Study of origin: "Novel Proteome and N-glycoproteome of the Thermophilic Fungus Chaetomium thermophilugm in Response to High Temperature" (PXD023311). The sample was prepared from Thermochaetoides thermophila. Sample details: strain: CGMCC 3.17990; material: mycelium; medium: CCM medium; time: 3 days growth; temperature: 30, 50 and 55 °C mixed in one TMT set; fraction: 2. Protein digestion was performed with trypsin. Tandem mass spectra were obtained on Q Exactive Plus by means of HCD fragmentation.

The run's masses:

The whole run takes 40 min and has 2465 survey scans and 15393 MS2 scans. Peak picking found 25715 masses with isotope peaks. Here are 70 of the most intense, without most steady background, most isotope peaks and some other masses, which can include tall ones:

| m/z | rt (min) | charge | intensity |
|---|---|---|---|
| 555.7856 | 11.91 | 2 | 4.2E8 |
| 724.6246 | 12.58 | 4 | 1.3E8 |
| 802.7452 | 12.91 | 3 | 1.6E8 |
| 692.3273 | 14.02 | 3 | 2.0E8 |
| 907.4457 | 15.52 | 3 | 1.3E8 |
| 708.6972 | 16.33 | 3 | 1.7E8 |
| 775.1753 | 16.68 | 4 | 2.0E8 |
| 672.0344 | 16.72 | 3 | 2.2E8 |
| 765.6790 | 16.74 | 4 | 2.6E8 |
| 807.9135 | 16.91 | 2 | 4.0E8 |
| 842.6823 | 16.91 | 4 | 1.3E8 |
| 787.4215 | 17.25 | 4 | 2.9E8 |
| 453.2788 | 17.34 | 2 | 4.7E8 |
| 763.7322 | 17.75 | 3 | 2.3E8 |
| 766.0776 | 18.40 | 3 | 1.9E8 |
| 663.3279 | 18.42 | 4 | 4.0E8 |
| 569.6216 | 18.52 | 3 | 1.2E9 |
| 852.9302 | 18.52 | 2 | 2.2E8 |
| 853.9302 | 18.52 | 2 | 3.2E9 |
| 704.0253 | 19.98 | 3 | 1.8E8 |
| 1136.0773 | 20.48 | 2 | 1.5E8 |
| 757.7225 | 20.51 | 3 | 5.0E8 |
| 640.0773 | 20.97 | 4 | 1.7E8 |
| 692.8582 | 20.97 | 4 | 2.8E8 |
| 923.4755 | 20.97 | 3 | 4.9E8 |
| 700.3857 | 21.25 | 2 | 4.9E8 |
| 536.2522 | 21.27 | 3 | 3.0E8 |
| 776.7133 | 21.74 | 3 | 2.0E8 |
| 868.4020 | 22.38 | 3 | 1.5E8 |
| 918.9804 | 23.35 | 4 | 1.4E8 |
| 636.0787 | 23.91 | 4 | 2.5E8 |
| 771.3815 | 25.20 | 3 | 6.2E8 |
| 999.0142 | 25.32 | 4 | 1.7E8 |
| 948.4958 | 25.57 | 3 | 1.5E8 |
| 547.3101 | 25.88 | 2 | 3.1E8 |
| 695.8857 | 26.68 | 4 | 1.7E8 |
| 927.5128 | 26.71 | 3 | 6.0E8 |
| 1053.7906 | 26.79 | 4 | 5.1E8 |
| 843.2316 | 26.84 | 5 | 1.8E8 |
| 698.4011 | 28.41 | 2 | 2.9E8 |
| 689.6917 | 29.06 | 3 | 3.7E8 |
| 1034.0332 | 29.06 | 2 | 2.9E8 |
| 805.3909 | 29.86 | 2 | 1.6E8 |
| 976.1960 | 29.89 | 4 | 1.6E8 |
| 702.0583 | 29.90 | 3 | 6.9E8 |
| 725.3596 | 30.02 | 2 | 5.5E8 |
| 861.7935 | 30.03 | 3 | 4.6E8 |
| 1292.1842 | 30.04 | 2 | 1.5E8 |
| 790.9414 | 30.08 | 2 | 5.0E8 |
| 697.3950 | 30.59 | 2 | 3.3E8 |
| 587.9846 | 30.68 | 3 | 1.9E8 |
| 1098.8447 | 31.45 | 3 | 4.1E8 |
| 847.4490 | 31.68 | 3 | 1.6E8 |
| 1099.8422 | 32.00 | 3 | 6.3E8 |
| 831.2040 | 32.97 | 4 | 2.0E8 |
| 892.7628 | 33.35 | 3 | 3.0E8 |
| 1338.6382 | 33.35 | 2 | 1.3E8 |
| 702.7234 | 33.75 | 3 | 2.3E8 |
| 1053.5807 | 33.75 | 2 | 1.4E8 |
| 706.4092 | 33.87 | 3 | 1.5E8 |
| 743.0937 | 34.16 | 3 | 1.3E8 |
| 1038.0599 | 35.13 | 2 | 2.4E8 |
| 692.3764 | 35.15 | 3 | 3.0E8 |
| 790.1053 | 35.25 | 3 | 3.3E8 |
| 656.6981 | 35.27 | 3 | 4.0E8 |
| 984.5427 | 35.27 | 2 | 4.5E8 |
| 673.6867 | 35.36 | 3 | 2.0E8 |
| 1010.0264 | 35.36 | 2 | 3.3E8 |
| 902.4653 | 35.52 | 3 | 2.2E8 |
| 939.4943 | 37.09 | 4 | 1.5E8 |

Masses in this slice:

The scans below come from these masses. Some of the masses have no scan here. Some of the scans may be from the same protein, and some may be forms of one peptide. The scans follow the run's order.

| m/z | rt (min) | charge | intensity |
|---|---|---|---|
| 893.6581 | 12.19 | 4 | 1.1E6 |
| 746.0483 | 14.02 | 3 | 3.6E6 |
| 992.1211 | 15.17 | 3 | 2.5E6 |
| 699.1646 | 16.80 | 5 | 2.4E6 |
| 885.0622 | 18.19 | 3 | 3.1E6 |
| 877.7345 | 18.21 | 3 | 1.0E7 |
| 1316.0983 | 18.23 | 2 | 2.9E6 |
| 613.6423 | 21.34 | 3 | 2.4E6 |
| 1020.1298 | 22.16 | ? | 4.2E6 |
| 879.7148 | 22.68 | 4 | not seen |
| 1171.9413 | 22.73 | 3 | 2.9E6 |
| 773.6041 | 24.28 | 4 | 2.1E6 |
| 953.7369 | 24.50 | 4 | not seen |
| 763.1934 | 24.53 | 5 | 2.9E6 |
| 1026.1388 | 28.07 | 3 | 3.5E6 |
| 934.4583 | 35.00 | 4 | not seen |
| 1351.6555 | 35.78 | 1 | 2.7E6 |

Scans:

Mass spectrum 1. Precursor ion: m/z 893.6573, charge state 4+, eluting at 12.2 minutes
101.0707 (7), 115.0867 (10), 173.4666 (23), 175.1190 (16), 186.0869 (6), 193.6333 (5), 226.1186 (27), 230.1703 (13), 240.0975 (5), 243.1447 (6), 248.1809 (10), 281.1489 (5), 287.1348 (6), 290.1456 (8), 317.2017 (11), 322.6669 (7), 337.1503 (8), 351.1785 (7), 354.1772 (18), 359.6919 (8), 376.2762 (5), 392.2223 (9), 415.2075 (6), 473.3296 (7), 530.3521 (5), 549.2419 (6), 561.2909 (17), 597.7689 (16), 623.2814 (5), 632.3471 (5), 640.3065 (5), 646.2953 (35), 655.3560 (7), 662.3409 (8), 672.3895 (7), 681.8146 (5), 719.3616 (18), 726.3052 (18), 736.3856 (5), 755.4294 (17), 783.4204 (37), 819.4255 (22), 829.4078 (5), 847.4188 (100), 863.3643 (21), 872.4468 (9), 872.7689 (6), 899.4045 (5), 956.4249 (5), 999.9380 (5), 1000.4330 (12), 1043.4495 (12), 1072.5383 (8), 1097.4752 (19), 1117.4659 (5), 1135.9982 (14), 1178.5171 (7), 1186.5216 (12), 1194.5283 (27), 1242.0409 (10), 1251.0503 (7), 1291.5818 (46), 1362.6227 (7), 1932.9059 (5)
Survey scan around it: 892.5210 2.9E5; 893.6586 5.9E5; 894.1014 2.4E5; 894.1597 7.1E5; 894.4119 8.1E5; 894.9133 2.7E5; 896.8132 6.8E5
Match: [+229.1629]-SPM[+15.9949]TGQPQQTGQSSNTGYNAPPPHHGSYEDR
Probability correct: 0.99
From: RRM domain-containing protein (CTHT_0048550, G0SB16, Chaetomium thermophilum)
Fragment ions:
mz,ion
101.0707,Q immonium
175.1190,y1
186.0869,internal GQ
226.1186,internal QP
230.1703,cleaved tag
287.1348,internal TGQ
290.1456,y2
317.2017,b1
354.1772,internal QPQ
549.2419,y9++
561.2909,b3
597.7689,y10++
640.3065,internal PQQTGQ
646.2953,y11++
662.3409,b4
681.8146,y12++
719.3616,b5
726.3052,y6
783.4204,b6-CH4SO
819.4255,a6
829.4078,b6-H2O
847.4188,b6
863.3643,y7
899.4045,y16++
956.4249,y17++
999.9380,y18++
1000.4330,y8
1043.4495,y19++
1072.5383,b8
1097.4752,y9
1135.9982,y21++
1186.5216,y22++
1194.5283,y10
1242.0409,y23-NH3++
1291.5818,y11
1362.6227,y12
1932.9059,b17

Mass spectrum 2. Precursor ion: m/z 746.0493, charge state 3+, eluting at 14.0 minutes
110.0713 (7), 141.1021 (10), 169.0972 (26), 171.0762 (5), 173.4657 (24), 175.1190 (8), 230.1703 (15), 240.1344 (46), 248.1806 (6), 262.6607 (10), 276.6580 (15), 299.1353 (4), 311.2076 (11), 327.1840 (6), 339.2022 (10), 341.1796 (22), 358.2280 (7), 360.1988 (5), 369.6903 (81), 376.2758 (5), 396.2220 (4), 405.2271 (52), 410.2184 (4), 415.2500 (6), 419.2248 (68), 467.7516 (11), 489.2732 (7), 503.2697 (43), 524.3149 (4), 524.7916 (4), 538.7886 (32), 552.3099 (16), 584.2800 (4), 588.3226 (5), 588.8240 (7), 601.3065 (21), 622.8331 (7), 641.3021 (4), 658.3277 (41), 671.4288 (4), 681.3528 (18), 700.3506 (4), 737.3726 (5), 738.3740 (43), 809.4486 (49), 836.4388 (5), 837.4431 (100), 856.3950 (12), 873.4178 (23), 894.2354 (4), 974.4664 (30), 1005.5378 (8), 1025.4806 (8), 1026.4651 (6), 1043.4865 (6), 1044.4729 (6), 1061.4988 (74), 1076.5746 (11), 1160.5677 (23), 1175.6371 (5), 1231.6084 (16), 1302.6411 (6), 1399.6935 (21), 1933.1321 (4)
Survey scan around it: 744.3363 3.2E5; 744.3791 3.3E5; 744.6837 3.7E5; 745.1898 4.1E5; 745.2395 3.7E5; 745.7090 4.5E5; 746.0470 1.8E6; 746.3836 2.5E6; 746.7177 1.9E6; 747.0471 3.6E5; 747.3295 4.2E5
Match: [+229.1629]-QGHEGVPAAVSTQSGPGSGAGR
Probability correct: 0.99
From: Putative ER to golgi transport protein (CTHT_0017030, G0S2F3, Chaetomium thermophilum)
Fragment ions:
mz,ion
110.0713,H immonium
141.1021,internal PA-CO
169.0972,internal PA
175.1190,y1
230.1703,cleaved tag
240.1344,internal PAA
276.6580,b3++
299.1353,internal SGPG
339.2022,internal VPAA
341.1796,b4++
358.2280,b1
360.1988,y4
369.6903,b5++
410.2184,b6-H2O++
415.2500,b2
419.2248,b6++
467.7516,b7++
503.2697,b8++
524.3149,a3
538.7886,b9++
552.3099,b3
584.2800,y7-NH3
588.3226,b10++
588.8240,b10++ 13C
601.3065,y7
622.8331,b11-H2O++
641.3021,y8-NH3
658.3277,y8
681.3528,b4
700.3506,y16++
738.3740,b5
809.4486,a6
837.4431,b6
856.3950,y10-NH3
873.4178,y10
974.4664,y11
1005.5378,b8
1043.4865,y12-H2O
1044.4729,y12-NH3
1061.4988,y12
1076.5746,b9
1160.5677,y13
1175.6371,b10
1231.6084,y14
1302.6411,y15
1399.6935,y16

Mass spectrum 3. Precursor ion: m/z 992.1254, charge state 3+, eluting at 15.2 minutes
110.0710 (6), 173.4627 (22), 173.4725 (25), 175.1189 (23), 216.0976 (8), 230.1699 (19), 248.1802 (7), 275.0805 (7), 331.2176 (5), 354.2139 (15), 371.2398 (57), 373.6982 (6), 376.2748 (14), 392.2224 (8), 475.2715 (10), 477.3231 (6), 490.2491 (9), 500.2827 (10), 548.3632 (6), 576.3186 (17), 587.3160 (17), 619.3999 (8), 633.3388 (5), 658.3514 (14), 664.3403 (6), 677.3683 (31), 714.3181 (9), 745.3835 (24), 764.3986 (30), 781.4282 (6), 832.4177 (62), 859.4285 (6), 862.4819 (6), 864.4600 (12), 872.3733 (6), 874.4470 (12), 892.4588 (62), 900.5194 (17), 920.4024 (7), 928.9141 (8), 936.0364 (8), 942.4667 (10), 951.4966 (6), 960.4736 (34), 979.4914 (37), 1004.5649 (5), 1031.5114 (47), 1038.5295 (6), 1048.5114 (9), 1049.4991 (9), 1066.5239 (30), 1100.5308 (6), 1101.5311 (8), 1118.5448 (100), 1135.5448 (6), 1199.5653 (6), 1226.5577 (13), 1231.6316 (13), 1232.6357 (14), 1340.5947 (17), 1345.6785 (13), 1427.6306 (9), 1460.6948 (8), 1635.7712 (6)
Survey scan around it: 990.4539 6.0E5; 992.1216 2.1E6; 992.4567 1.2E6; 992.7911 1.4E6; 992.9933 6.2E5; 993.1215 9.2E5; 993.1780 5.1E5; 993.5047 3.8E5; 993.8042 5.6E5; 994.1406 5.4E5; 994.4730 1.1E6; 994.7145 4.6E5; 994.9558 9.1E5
Match: [+229.1629]-TGSTTSQSSC[+57.0215]NSSDNLSAQSSASEPVR
Probability correct: 0.99
From: Uncharacterized protein (CTHT_0044270, G0S923, Chaetomium thermophilum)
Fragment ions:
mz,ion
175.1189,y1
216.0976,internal SQ
230.1699,cleaved tag
275.0805,internal C[+57.0215]N
331.2176,b1
354.2139,y3-NH3
371.2398,y3
475.2715,b3
500.2827,y4
576.3186,b4
587.3160,y5
658.3514,y6
664.3403,y13-H2O++
677.3683,b5
745.3835,y7
764.3986,b6
832.4177,y8
864.4600,a7
874.4470,b7-H2O
892.4588,b7
942.4667,y9-H2O
951.4966,a8
960.4736,y9
979.4914,b8
1031.5114,y10
1038.5295,a9
1048.5114,b9-H2O
1049.4991,b9-NH3
1066.5239,b9
1100.5308,y11-H2O
1101.5311,y11-H2O 13C
1118.5448,y11
1226.5577,b10
1231.6316,y12
1232.6357,y12 13C
1340.5947,b11
1345.6785,y13
1427.6306,b12
1460.6948,y14

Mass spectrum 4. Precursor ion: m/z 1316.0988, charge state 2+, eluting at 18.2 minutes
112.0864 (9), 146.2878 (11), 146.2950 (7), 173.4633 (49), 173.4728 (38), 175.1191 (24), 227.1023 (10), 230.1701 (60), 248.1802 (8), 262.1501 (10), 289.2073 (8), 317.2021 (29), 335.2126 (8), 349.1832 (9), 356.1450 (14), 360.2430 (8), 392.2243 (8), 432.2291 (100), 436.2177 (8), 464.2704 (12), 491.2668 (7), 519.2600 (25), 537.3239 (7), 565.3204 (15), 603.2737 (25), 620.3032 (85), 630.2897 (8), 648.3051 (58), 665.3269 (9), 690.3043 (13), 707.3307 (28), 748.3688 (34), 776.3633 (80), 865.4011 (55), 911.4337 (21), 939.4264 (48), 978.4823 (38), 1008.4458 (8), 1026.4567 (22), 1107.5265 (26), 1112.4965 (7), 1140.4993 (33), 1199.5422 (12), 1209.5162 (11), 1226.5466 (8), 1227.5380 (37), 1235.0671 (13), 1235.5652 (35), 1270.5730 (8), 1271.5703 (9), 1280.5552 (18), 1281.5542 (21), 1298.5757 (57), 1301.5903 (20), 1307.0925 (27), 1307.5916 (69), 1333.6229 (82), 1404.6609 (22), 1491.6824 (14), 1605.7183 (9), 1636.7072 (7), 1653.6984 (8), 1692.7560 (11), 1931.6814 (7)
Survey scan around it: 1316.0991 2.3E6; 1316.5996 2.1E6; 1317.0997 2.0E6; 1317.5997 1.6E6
Match: [+229.1629]-SDSEQYSNSAPEEISASPSSSSR
Probability correct: 0.99
From: Mitochondrial inner membrane protein oxa1-like protein (CTHT_0069130, G0SH89, Chaetomium thermophilum)
Fragment ions:
mz,ion
112.0864,R-NH3 immonium
175.1191,y1
227.1023,internal PE
230.1701,cleaved tag
262.1501,y2
289.2073,a1
317.2021,b1
349.1832,y3
356.1450,internal PEE
432.2291,b2
436.2177,y4
491.2668,a3
519.2600,b3
603.2737,y6-NH3
620.3032,y6
630.2897,b4-H2O
648.3051,b4
690.3043,y7-NH3
707.3307,y7
748.3688,a5
776.3633,b5
865.4011,y9
911.4337,a6
939.4264,b6
978.4823,y10
1008.4458,b7-H2O
1026.4567,b7
1107.5265,y11
1140.4993,b8
1199.5422,a9
1209.5162,b9-H2O
1227.5380,b9
1270.5730,a10
1271.5703,a10 13C
1280.5552,b10-H2O
1281.5542,b10-NH3
1298.5757,b10
1307.0925,prec-H2O++
1307.5916,prec-NH3++
1333.6229,y13
1404.6609,y14
1491.6824,y15
1653.6984,b13
1692.7560,y17

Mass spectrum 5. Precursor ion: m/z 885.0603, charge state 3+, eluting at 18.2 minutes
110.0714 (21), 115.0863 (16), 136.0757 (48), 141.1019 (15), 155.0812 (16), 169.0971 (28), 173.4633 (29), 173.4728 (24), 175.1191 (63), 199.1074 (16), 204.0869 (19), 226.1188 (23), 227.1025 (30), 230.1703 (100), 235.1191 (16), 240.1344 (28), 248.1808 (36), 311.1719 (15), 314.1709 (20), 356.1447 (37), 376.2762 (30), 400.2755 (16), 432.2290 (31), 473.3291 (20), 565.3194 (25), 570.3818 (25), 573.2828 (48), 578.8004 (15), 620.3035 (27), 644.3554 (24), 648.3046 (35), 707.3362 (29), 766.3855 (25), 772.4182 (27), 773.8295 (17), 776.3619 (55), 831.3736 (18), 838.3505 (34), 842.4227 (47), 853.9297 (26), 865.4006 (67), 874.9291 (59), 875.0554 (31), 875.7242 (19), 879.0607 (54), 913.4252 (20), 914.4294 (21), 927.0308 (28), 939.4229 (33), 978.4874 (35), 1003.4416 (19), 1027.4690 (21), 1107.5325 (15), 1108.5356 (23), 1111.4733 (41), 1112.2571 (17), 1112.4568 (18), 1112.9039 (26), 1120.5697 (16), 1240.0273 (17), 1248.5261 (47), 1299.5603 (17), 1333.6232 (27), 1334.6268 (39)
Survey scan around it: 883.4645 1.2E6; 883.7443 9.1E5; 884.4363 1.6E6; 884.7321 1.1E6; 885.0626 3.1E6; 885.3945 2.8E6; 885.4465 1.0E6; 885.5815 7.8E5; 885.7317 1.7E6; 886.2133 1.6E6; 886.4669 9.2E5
Match: [+229.1629]-SDSEQYSNSAPEEISASPSSSSR, carrying a sodium ion in place of a proton (+21.982 Da) at an undetermined site
Probability correct: 0.40
From: Mitochondrial inner membrane protein oxa1-like protein (CTHT_0069130, G0SH89, Chaetomium thermophilum), if the peptide is right
Fragment ions:
mz,ion
136.0757,Y immonium
175.1191,y1
230.1703,cleaved tag
432.2290,b2
620.3035,y6
648.3046,b4
707.3362,y7
776.3619,b5
865.4006,y9
879.0607,prec-H2O+++
939.4229,b6
978.4874,y10
1003.4416,y19++
1107.5325,y11
1111.4733,y21++

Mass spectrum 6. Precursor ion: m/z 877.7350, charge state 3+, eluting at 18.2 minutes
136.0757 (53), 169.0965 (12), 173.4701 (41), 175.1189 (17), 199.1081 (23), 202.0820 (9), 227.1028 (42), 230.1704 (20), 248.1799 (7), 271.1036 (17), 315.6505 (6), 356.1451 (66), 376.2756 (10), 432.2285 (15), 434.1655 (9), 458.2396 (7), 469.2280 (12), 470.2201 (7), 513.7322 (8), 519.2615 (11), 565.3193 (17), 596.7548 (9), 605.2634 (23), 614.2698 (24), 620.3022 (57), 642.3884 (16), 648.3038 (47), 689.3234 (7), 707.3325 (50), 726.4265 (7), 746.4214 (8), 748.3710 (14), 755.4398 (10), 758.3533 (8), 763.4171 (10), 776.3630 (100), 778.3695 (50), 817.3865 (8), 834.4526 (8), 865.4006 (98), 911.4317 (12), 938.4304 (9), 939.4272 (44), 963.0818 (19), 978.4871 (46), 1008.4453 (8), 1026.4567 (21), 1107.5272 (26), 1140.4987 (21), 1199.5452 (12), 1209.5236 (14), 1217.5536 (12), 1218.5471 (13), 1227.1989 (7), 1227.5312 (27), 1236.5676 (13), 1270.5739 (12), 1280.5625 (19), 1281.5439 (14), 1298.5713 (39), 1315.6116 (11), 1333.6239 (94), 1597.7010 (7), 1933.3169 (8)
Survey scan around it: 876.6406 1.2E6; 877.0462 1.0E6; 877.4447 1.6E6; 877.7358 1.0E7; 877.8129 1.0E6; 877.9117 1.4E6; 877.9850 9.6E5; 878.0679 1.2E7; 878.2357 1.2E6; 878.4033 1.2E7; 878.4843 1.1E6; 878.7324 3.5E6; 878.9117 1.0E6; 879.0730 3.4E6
Same neutral mass as scan 4, in a different charge state and at about the same time. Recurring here: that scan's b10, y1, y6, y7, y9, y10, y11 and y13.
Match: [+229.1629]-SDSEQYSNSAPEEISASPSSSSR
Probability correct: 0.99
From: Mitochondrial inner membrane protein oxa1-like protein (CTHT_0069130, G0SH89, Chaetomium thermophilum)
Fragment ions:
mz,ion
136.0757,Y immonium
169.0965,internal AP
175.1189,y1
199.1081,internal PE-CO
202.0820,internal SN
227.1028,internal PE
230.1704,cleaved tag
356.1451,internal PEE
432.2285,b2
469.2280,internal PEEI
519.2615,b3
620.3022,y6
648.3038,b4
689.3234,y7-H2O
707.3325,y7
748.3710,a5
758.3533,b5-H2O
776.3630,b5
778.3695,y8
865.4006,y9
911.4317,a6
939.4272,b6
978.4871,y10
1008.4453,b7-H2O
1026.4567,b7
1107.5272,y11
1140.4987,b8
1199.5452,a9
1209.5236,b9-H2O
1227.5312,b9
1236.5676,y12
1270.5739,a10
1280.5625,b10-H2O
1281.5439,b10-NH3
1298.5713,b10
1315.6116,y13-H2O
1333.6239,y13

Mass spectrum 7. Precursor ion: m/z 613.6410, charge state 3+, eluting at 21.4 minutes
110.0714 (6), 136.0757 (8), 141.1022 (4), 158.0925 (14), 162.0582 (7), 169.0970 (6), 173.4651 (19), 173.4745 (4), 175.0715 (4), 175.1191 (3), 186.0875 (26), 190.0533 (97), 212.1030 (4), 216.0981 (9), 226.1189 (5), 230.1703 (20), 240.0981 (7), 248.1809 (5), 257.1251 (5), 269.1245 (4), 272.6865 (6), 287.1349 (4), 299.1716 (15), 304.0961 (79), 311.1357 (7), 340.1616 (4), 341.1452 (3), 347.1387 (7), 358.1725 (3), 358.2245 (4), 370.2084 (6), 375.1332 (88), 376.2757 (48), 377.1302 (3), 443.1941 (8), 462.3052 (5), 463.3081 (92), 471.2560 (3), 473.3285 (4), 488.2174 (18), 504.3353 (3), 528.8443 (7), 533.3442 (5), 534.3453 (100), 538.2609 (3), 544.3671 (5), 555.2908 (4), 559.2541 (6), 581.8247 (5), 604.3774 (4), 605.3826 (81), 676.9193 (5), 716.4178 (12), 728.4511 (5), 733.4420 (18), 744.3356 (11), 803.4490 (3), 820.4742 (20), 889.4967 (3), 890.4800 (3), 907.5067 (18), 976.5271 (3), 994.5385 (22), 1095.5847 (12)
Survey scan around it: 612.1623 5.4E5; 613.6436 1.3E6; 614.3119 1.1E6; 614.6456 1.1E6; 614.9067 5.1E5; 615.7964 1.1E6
Match: [+42.0106]-M[+15.9949]NALANATSSSQAASK[+229.1629]
Probability correct: 0.99
From: adenine phosphoribosyltransferase (CTHT_0058720, G0SCX6, Chaetomium thermophilum)
Fragment ions:
mz,ion
158.0925,internal NA-CO
162.0582,a1
175.0715,internal SS
186.0875,internal NA
190.0533,b1
216.0981,internal SQ
230.1703,cleaved tag
240.0981,b2-CH4SO
257.1251,internal ANA
269.1245,internal NAT-H2O
287.1349,internal NAT
299.1716,internal NAL
304.0961,b2
311.1357,b3-CH4SO
347.1387,a3
358.1725,internal ANAT
370.2084,internal NALA
375.1332,b3
376.2757,y1
463.3081,y2
488.2174,b4
534.3453,y3
559.2541,b5
605.3826,y4
716.4178,y5-NH3
733.4420,y5
744.3356,b7
803.4490,y6-NH3
820.4742,y6
889.4967,y7-H2O
890.4800,y7-NH3
907.5067,y7
976.5271,y8-H2O
994.5385,y8
1095.5847,y9

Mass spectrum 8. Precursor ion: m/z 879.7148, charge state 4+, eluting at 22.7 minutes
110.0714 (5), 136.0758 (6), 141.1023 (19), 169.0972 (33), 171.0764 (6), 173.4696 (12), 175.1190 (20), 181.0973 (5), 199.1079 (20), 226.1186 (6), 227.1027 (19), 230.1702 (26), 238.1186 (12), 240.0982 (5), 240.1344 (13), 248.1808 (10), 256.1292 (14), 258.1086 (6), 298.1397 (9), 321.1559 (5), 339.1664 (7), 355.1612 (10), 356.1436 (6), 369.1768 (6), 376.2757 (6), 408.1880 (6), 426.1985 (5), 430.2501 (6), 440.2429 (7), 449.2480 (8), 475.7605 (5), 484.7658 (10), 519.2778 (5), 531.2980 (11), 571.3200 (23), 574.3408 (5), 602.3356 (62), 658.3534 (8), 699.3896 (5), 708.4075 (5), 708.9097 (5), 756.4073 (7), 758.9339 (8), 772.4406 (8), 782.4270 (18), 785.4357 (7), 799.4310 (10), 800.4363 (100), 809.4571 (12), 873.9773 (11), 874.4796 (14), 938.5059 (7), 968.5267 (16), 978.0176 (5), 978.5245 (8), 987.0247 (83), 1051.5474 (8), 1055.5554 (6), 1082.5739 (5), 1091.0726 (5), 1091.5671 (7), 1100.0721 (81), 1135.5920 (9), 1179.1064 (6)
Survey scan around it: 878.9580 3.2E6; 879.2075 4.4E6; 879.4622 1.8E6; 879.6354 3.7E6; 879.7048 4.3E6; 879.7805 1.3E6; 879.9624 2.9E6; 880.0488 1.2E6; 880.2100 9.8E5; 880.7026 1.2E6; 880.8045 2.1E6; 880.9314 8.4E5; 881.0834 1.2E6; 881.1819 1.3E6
Match: [+229.1629]-AETAPTPASTSAPEPEETTSTGK[+229.1629]LEPALDR as its M+3 isotope
Probability correct: 0.99
From: Dihydrolipoyllysine-residue acetyltransferase component of pyruvate dehydrogenase complex, mitochondrial (CTHT_0032020, G0S4X6, Chaetomium thermophilum)
Fragment ions:
mz,ion
141.1023,internal AP-CO
169.0972,internal AP
175.1190,y1
181.0973,internal PT-H2O
199.1079,internal PT
227.1027,internal PE
230.1702,cleaved tag
238.1186,internal PAS-H2O
256.1292,internal PAS
298.1397,internal APE
356.1436,internal EPE
430.2501,b2
531.2980,b3
571.3200,y5
574.3408,a4
602.3356,b4
658.3534,y16+++
699.3896,b5
708.4075,y11++
708.9097,y11++ 13C
758.9339,y12++
772.4406,a6
782.4270,b6-H2O
800.4363,b6
809.4571,y13++
873.9773,y14++
874.4796,y14++ 13C
938.5059,y15++
968.5267,b8
978.0176,y16-H2O++
978.5245,y16-H2O++ 13C
987.0247,y16++
1051.5474,y17++
1055.5554,b9
1091.0726,y18-H2O++
1091.5671,y18-NH3++
1100.0721,y18++
1135.5920,y19++
1179.1064,y20++

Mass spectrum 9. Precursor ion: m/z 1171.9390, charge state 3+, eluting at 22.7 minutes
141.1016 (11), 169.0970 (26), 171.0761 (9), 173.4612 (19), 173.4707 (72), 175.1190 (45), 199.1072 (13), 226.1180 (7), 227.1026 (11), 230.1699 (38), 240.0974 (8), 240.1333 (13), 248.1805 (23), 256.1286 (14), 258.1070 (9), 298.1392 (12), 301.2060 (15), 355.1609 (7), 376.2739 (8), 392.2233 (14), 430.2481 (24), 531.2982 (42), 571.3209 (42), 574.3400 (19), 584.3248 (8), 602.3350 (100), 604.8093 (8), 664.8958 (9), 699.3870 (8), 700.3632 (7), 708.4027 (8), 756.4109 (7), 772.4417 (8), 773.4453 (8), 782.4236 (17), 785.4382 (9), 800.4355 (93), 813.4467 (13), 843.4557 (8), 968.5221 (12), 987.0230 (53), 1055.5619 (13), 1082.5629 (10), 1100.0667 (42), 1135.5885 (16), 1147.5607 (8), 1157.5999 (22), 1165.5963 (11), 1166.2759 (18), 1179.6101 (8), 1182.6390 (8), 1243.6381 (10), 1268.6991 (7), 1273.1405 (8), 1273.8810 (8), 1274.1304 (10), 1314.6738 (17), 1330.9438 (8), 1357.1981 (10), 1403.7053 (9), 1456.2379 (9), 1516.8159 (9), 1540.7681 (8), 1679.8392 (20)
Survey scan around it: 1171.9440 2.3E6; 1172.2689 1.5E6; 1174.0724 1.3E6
Match: [+229.1629]-AETAPTPASTSAPEPEETTSTGK[+229.1629]LEPALDR as its M+1 isotope
Probability correct: 0.99
From: Dihydrolipoyllysine-residue acetyltransferase component of pyruvate dehydrogenase complex, mitochondrial (CTHT_0032020, G0S4X6, Chaetomium thermophilum)
Fragment ions:
mz,ion
141.1016,internal AP-CO
169.0970,internal AP
175.1190,y1
199.1072,internal PT
227.1026,internal PE
230.1699,cleaved tag
256.1286,internal PAS
298.1392,internal APE
301.2060,b1
430.2481,b2
531.2982,b3
571.3209,y5
574.3400,a4
584.3248,b4-H2O
602.3350,b4
664.8958,y10++
699.3870,b5
700.3632,y6
708.4027,y11++
772.4417,a6
773.4453,a6 13C
782.4236,b6-H2O
800.4355,b6
813.4467,y7
968.5221,b8
987.0230,y16++
1055.5619,b9
1100.0667,y18++
1135.5885,y19++
1165.5963,prec-H2O+++
1243.6381,b11
1273.1405,y22++
1314.6738,b12
1357.1981,y24++
1456.2379,y26++
1540.7681,b14

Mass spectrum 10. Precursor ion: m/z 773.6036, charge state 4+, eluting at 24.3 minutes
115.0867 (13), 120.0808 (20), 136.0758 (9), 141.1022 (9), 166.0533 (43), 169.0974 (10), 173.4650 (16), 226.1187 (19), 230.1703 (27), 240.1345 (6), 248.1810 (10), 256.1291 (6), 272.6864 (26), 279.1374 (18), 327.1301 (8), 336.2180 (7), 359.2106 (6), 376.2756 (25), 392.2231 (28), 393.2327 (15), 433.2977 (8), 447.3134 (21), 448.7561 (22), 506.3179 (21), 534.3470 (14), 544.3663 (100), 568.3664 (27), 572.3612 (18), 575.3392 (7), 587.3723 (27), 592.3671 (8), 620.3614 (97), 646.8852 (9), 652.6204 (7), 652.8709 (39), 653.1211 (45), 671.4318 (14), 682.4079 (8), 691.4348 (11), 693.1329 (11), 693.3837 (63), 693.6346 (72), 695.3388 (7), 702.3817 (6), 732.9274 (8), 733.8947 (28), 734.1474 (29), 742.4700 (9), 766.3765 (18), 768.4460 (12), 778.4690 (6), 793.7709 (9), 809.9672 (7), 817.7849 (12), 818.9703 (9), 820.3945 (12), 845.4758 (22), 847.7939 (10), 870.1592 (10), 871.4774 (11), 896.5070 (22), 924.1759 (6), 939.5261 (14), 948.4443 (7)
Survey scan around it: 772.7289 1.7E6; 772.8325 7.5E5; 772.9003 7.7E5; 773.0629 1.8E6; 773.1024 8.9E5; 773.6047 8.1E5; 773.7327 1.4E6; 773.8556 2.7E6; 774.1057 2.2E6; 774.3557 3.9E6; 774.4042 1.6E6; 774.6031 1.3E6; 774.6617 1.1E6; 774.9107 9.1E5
Match: [+229.1629]-YLNPQQNDNAM[+15.9949]DTDPHAGLTQDQIM[+15.9949]
Probability correct: 0.90
From: RRM domain-containing protein (CTHT_0048550, G0SB16, Chaetomium thermophilum)
Fragment ions:
mz,ion
136.0758,Y immonium
166.0533,y1
230.1703,cleaved tag
279.1374,y2
393.2327,b1
506.3179,b2
592.3671,a3
620.3614,b3
845.4758,b5

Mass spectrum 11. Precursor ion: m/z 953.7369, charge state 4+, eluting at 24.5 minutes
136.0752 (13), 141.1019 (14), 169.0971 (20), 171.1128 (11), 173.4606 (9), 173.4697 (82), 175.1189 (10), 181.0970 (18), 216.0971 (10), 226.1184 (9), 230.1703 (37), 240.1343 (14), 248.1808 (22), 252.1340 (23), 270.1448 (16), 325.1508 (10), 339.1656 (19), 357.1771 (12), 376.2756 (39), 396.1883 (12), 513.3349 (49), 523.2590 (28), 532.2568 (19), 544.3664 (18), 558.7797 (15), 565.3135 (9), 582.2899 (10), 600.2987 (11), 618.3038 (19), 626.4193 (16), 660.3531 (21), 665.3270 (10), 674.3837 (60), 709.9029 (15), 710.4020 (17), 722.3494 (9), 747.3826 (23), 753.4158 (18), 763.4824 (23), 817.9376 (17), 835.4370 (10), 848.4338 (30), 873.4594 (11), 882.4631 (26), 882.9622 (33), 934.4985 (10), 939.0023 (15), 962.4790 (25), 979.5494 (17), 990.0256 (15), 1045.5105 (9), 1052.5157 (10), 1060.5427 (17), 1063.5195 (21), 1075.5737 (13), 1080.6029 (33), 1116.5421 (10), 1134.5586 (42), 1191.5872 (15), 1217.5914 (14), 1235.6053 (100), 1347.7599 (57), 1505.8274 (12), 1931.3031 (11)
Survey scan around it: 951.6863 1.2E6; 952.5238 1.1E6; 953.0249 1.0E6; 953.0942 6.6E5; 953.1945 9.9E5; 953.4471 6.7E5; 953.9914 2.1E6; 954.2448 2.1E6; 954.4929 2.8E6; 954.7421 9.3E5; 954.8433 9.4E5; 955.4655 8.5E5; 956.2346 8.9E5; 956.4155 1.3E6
Match: [+229.1629]-SSQQSTNTATPTASAATTIEESAPAVTSEHIHK[+229.1629]
Probability correct: 0.99
From: Sulfite reductase [NADPH] subunit beta (CTHT_0039450, G0S4A2, Chaetomium thermophilum)
Fragment ions:
mz,ion
141.1019,internal AP-CO
169.0971,internal AP
171.1128,internal AV
216.0971,internal SQ
230.1703,cleaved tag
240.1343,internal APA
252.1340,internal ATP-H2O
270.1448,internal ATP
357.1771,internal PTAS
376.2756,y1
513.3349,y2
626.4193,y3
660.3531,b4
674.3837,y10++
709.9029,y11++
710.4020,y11++ 13C
747.3826,b5
753.4158,y12++
763.4824,y4
817.9376,y13++
848.4338,b6
873.4594,y14-H2O++
882.4631,y14++
882.9622,y14++ 13C
939.0023,y15++
962.4790,b7
979.5494,y6
1045.5105,b8-H2O
1063.5195,b8
1075.5737,y18++
1080.6029,y7
1116.5421,b9-H2O
1134.5586,b9
1217.5914,b10-H2O
1235.6053,b10
1347.7599,y10
1505.8274,y12

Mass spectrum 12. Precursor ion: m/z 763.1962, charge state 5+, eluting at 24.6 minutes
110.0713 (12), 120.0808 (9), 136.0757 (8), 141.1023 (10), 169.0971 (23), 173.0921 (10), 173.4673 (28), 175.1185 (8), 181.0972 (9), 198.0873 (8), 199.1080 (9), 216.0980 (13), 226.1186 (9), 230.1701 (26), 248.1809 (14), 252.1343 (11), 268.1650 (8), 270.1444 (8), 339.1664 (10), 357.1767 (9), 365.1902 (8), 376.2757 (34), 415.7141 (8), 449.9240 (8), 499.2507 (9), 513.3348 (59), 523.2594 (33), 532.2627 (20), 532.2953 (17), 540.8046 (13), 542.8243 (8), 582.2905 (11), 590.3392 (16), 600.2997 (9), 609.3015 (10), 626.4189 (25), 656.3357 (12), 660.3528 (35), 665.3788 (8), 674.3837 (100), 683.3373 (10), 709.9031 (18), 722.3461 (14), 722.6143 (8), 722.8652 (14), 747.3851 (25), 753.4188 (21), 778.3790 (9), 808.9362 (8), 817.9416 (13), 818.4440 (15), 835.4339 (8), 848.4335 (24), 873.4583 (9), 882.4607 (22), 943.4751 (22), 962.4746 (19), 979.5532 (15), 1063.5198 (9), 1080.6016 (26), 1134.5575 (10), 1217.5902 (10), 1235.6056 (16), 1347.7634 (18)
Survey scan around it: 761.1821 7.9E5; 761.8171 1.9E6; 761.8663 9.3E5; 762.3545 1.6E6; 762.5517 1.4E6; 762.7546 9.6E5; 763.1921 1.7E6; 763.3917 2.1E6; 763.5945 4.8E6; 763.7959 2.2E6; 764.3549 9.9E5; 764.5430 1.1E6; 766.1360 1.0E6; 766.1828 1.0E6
Same neutral mass as scan 11, at another charge and at about the same time. Recurring here: scan 11's y6, y7, y10, y10++, y11++, y12++, y13++ and y14++.
Match: [+229.1629]-SSQQSTNTATPTASAATTIEESAPAVTSEHIHK[+229.1629]
Probability correct: 0.99
From: Sulfite reductase [NADPH] subunit beta (CTHT_0039450, G0S4A2, Chaetomium thermophilum)
Fragment ions:
mz,ion
110.0713,H immonium
141.1023,internal AP-CO
169.0971,internal AP
173.0921,internal TA
181.0972,internal TP-H2O
198.0873,internal SQ-H2O
199.1080,internal TP
216.0980,internal SQ
230.1701,cleaved tag
252.1343,internal ATP-H2O
268.1650,internal PAV
270.1444,internal ATP
357.1767,internal PTAS
376.2757,y1
449.9240,y10+++
499.2507,internal PTASAA
513.3348,y2
532.2953,b3
540.8046,y7++
590.3392,y8++
626.4189,y3
660.3528,b4
665.3788,y10-H2O++
674.3837,y10++
709.9031,y11++
747.3851,b5
753.4188,y12++
808.9362,y13-H2O++
817.9416,y13++
818.4440,y13++ 13C
848.4335,b6
873.4583,y14-H2O++
882.4607,y14++
962.4746,b7
979.5532,y6
1063.5198,b8
1080.6016,y7
1134.5575,b9
1217.5902,b10-H2O
1235.6056,b10
1347.7634,y10

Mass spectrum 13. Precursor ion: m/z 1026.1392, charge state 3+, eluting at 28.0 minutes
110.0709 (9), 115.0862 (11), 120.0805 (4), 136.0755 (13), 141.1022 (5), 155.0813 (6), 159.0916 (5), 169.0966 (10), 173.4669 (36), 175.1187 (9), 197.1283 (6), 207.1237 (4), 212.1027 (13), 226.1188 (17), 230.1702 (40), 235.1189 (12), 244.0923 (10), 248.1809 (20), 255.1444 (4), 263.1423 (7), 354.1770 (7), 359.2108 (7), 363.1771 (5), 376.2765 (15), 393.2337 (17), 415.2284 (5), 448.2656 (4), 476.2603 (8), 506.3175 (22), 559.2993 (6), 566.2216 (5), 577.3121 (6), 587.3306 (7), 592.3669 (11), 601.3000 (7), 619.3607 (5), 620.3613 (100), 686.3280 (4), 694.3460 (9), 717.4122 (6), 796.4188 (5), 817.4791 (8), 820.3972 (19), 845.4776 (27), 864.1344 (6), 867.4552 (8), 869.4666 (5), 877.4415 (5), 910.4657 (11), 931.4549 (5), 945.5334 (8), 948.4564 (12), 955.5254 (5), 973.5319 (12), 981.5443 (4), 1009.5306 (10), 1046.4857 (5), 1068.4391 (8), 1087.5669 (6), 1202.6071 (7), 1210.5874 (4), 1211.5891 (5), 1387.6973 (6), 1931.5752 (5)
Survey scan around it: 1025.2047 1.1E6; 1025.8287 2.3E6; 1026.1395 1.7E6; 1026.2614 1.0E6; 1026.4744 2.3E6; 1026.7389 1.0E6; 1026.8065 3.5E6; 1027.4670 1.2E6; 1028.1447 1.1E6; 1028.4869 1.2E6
Match: [+229.1629]-YLNPQQNDNAM[+15.9949]DTDPHAGLTQDQIM as its M+1 isotope
Probability correct: 0.90
From: RRM domain-containing protein (CTHT_0048550, G0SB16, Chaetomium thermophilum)
Fragment ions:
mz,ion
110.0709,H immonium
136.0755,Y immonium
230.1702,cleaved tag
263.1423,y2
354.1770,internal PQQ
363.1771,internal PHAG
393.2337,b1
476.2603,internal PHAGL
506.3175,b2
577.3121,internal PHAGLT
592.3669,a3
620.3613,b3
717.4122,b4
817.4791,a5
845.4776,b5
945.5334,a6
955.5254,b6-H2O
973.5319,b6
1087.5669,b7
1202.6071,b8
1210.5874,y11
1211.5891,y11 13C

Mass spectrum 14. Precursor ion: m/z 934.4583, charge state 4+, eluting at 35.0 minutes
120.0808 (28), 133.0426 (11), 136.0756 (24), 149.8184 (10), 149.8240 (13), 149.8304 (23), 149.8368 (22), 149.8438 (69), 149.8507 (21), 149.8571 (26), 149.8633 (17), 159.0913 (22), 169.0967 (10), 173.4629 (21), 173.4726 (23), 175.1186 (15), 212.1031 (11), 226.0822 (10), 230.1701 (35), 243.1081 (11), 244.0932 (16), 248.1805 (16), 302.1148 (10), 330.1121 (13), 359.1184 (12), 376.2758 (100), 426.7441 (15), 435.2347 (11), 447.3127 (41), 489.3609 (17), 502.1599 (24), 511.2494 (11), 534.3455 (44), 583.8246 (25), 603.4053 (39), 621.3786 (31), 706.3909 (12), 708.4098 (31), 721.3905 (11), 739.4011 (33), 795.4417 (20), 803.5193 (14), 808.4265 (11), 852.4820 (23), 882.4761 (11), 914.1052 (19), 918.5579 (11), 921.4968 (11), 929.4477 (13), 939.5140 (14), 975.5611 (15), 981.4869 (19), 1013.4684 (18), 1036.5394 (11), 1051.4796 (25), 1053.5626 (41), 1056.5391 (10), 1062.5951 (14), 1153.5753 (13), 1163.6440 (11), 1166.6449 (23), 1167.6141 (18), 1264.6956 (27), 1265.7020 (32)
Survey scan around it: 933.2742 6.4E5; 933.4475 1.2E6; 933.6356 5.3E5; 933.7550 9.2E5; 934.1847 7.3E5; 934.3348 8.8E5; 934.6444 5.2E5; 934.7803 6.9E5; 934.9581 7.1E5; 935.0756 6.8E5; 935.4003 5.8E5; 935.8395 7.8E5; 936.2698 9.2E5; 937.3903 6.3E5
Match: unknown

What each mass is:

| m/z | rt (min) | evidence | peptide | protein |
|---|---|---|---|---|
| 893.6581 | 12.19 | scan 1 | [+229.1629]-SPM[+15.9949]TGQPQQTGQSSNTGYNAPPPHHGSYEDR | RRM domain-containing protein (G0SB16) |
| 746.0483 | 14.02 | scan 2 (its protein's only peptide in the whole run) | [+229.1629]-QGHEGVPAAVSTQSGPGSGAGR | Putative ER to golgi transport protein (G0S2F3) (rests on one peptide) |
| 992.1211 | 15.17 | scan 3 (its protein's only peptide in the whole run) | [+229.1629]-TGSTTSQSSC[+57.0215]NSSDNLSAQSSASEPVR | Uncharacterized protein (G0S923) (rests on one peptide) |
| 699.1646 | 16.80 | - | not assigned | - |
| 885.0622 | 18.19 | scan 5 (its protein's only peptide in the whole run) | [+229.1629]-SDSEQYSNSAPEEISASPSSSSR, carrying a sodium ion in place of a proton (+21.982 Da) at an undetermined site (only a guess) | Mitochondrial inner membrane protein oxa1-like protein (G0SH89), if the peptide is right (rests on one peptide) |
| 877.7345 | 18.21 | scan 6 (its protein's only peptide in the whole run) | [+229.1629]-SDSEQYSNSAPEEISASPSSSSR | Mitochondrial inner membrane protein oxa1-like protein (G0SH89) (rests on one peptide) |
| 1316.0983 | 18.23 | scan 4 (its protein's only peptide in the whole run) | [+229.1629]-SDSEQYSNSAPEEISASPSSSSR | Mitochondrial inner membrane protein oxa1-like protein (G0SH89) (rests on one peptide) |
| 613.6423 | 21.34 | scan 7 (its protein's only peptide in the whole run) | [+42.0106]-M[+15.9949]NALANATSSSQAASK[+229.1629] | adenine phosphoribosyltransferase (G0SCX6) (rests on one peptide) |
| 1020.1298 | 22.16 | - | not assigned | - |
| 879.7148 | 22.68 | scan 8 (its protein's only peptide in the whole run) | [+229.1629]-AETAPTPASTSAPEPEETTSTGK[+229.1629]LEPALDR as its M+3 isotope | CTHT_0032020 (rests on one peptide) |
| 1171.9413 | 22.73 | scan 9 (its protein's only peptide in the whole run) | [+229.1629]-AETAPTPASTSAPEPEETTSTGK[+229.1629]LEPALDR as its M+1 isotope | CTHT_0032020 (rests on one peptide) |
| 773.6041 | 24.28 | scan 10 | [+229.1629]-YLNPQQNDNAM[+15.9949]DTDPHAGLTQDQIM[+15.9949] | RRM domain-containing protein (G0SB16) |
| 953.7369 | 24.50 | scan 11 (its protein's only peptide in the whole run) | [+229.1629]-SSQQSTNTATPTASAATTIEESAPAVTSEHIHK[+229.1629] | Sulfite reductase [NADPH] subunit beta (G0S4A2) (rests on one peptide) |
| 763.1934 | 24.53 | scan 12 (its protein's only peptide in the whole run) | [+229.1629]-SSQQSTNTATPTASAATTIEESAPAVTSEHIHK[+229.1629] | Sulfite reductase [NADPH] subunit beta (G0S4A2) (rests on one peptide) |
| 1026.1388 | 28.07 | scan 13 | [+229.1629]-YLNPQQNDNAM[+15.9949]DTDPHAGLTQDQIM as its M+1 isotope | RRM domain-containing protein (G0SB16) |
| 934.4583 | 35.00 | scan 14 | not assigned | - |
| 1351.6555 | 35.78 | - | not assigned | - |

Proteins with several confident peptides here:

- Scans 1, 10 and 13: 2 peptides of RRM domain-containing protein (CTHT_0048550, G0SB16, Chaetomium thermophilum). These scans cover residues 196-226 and 590-614 of its 614 residues.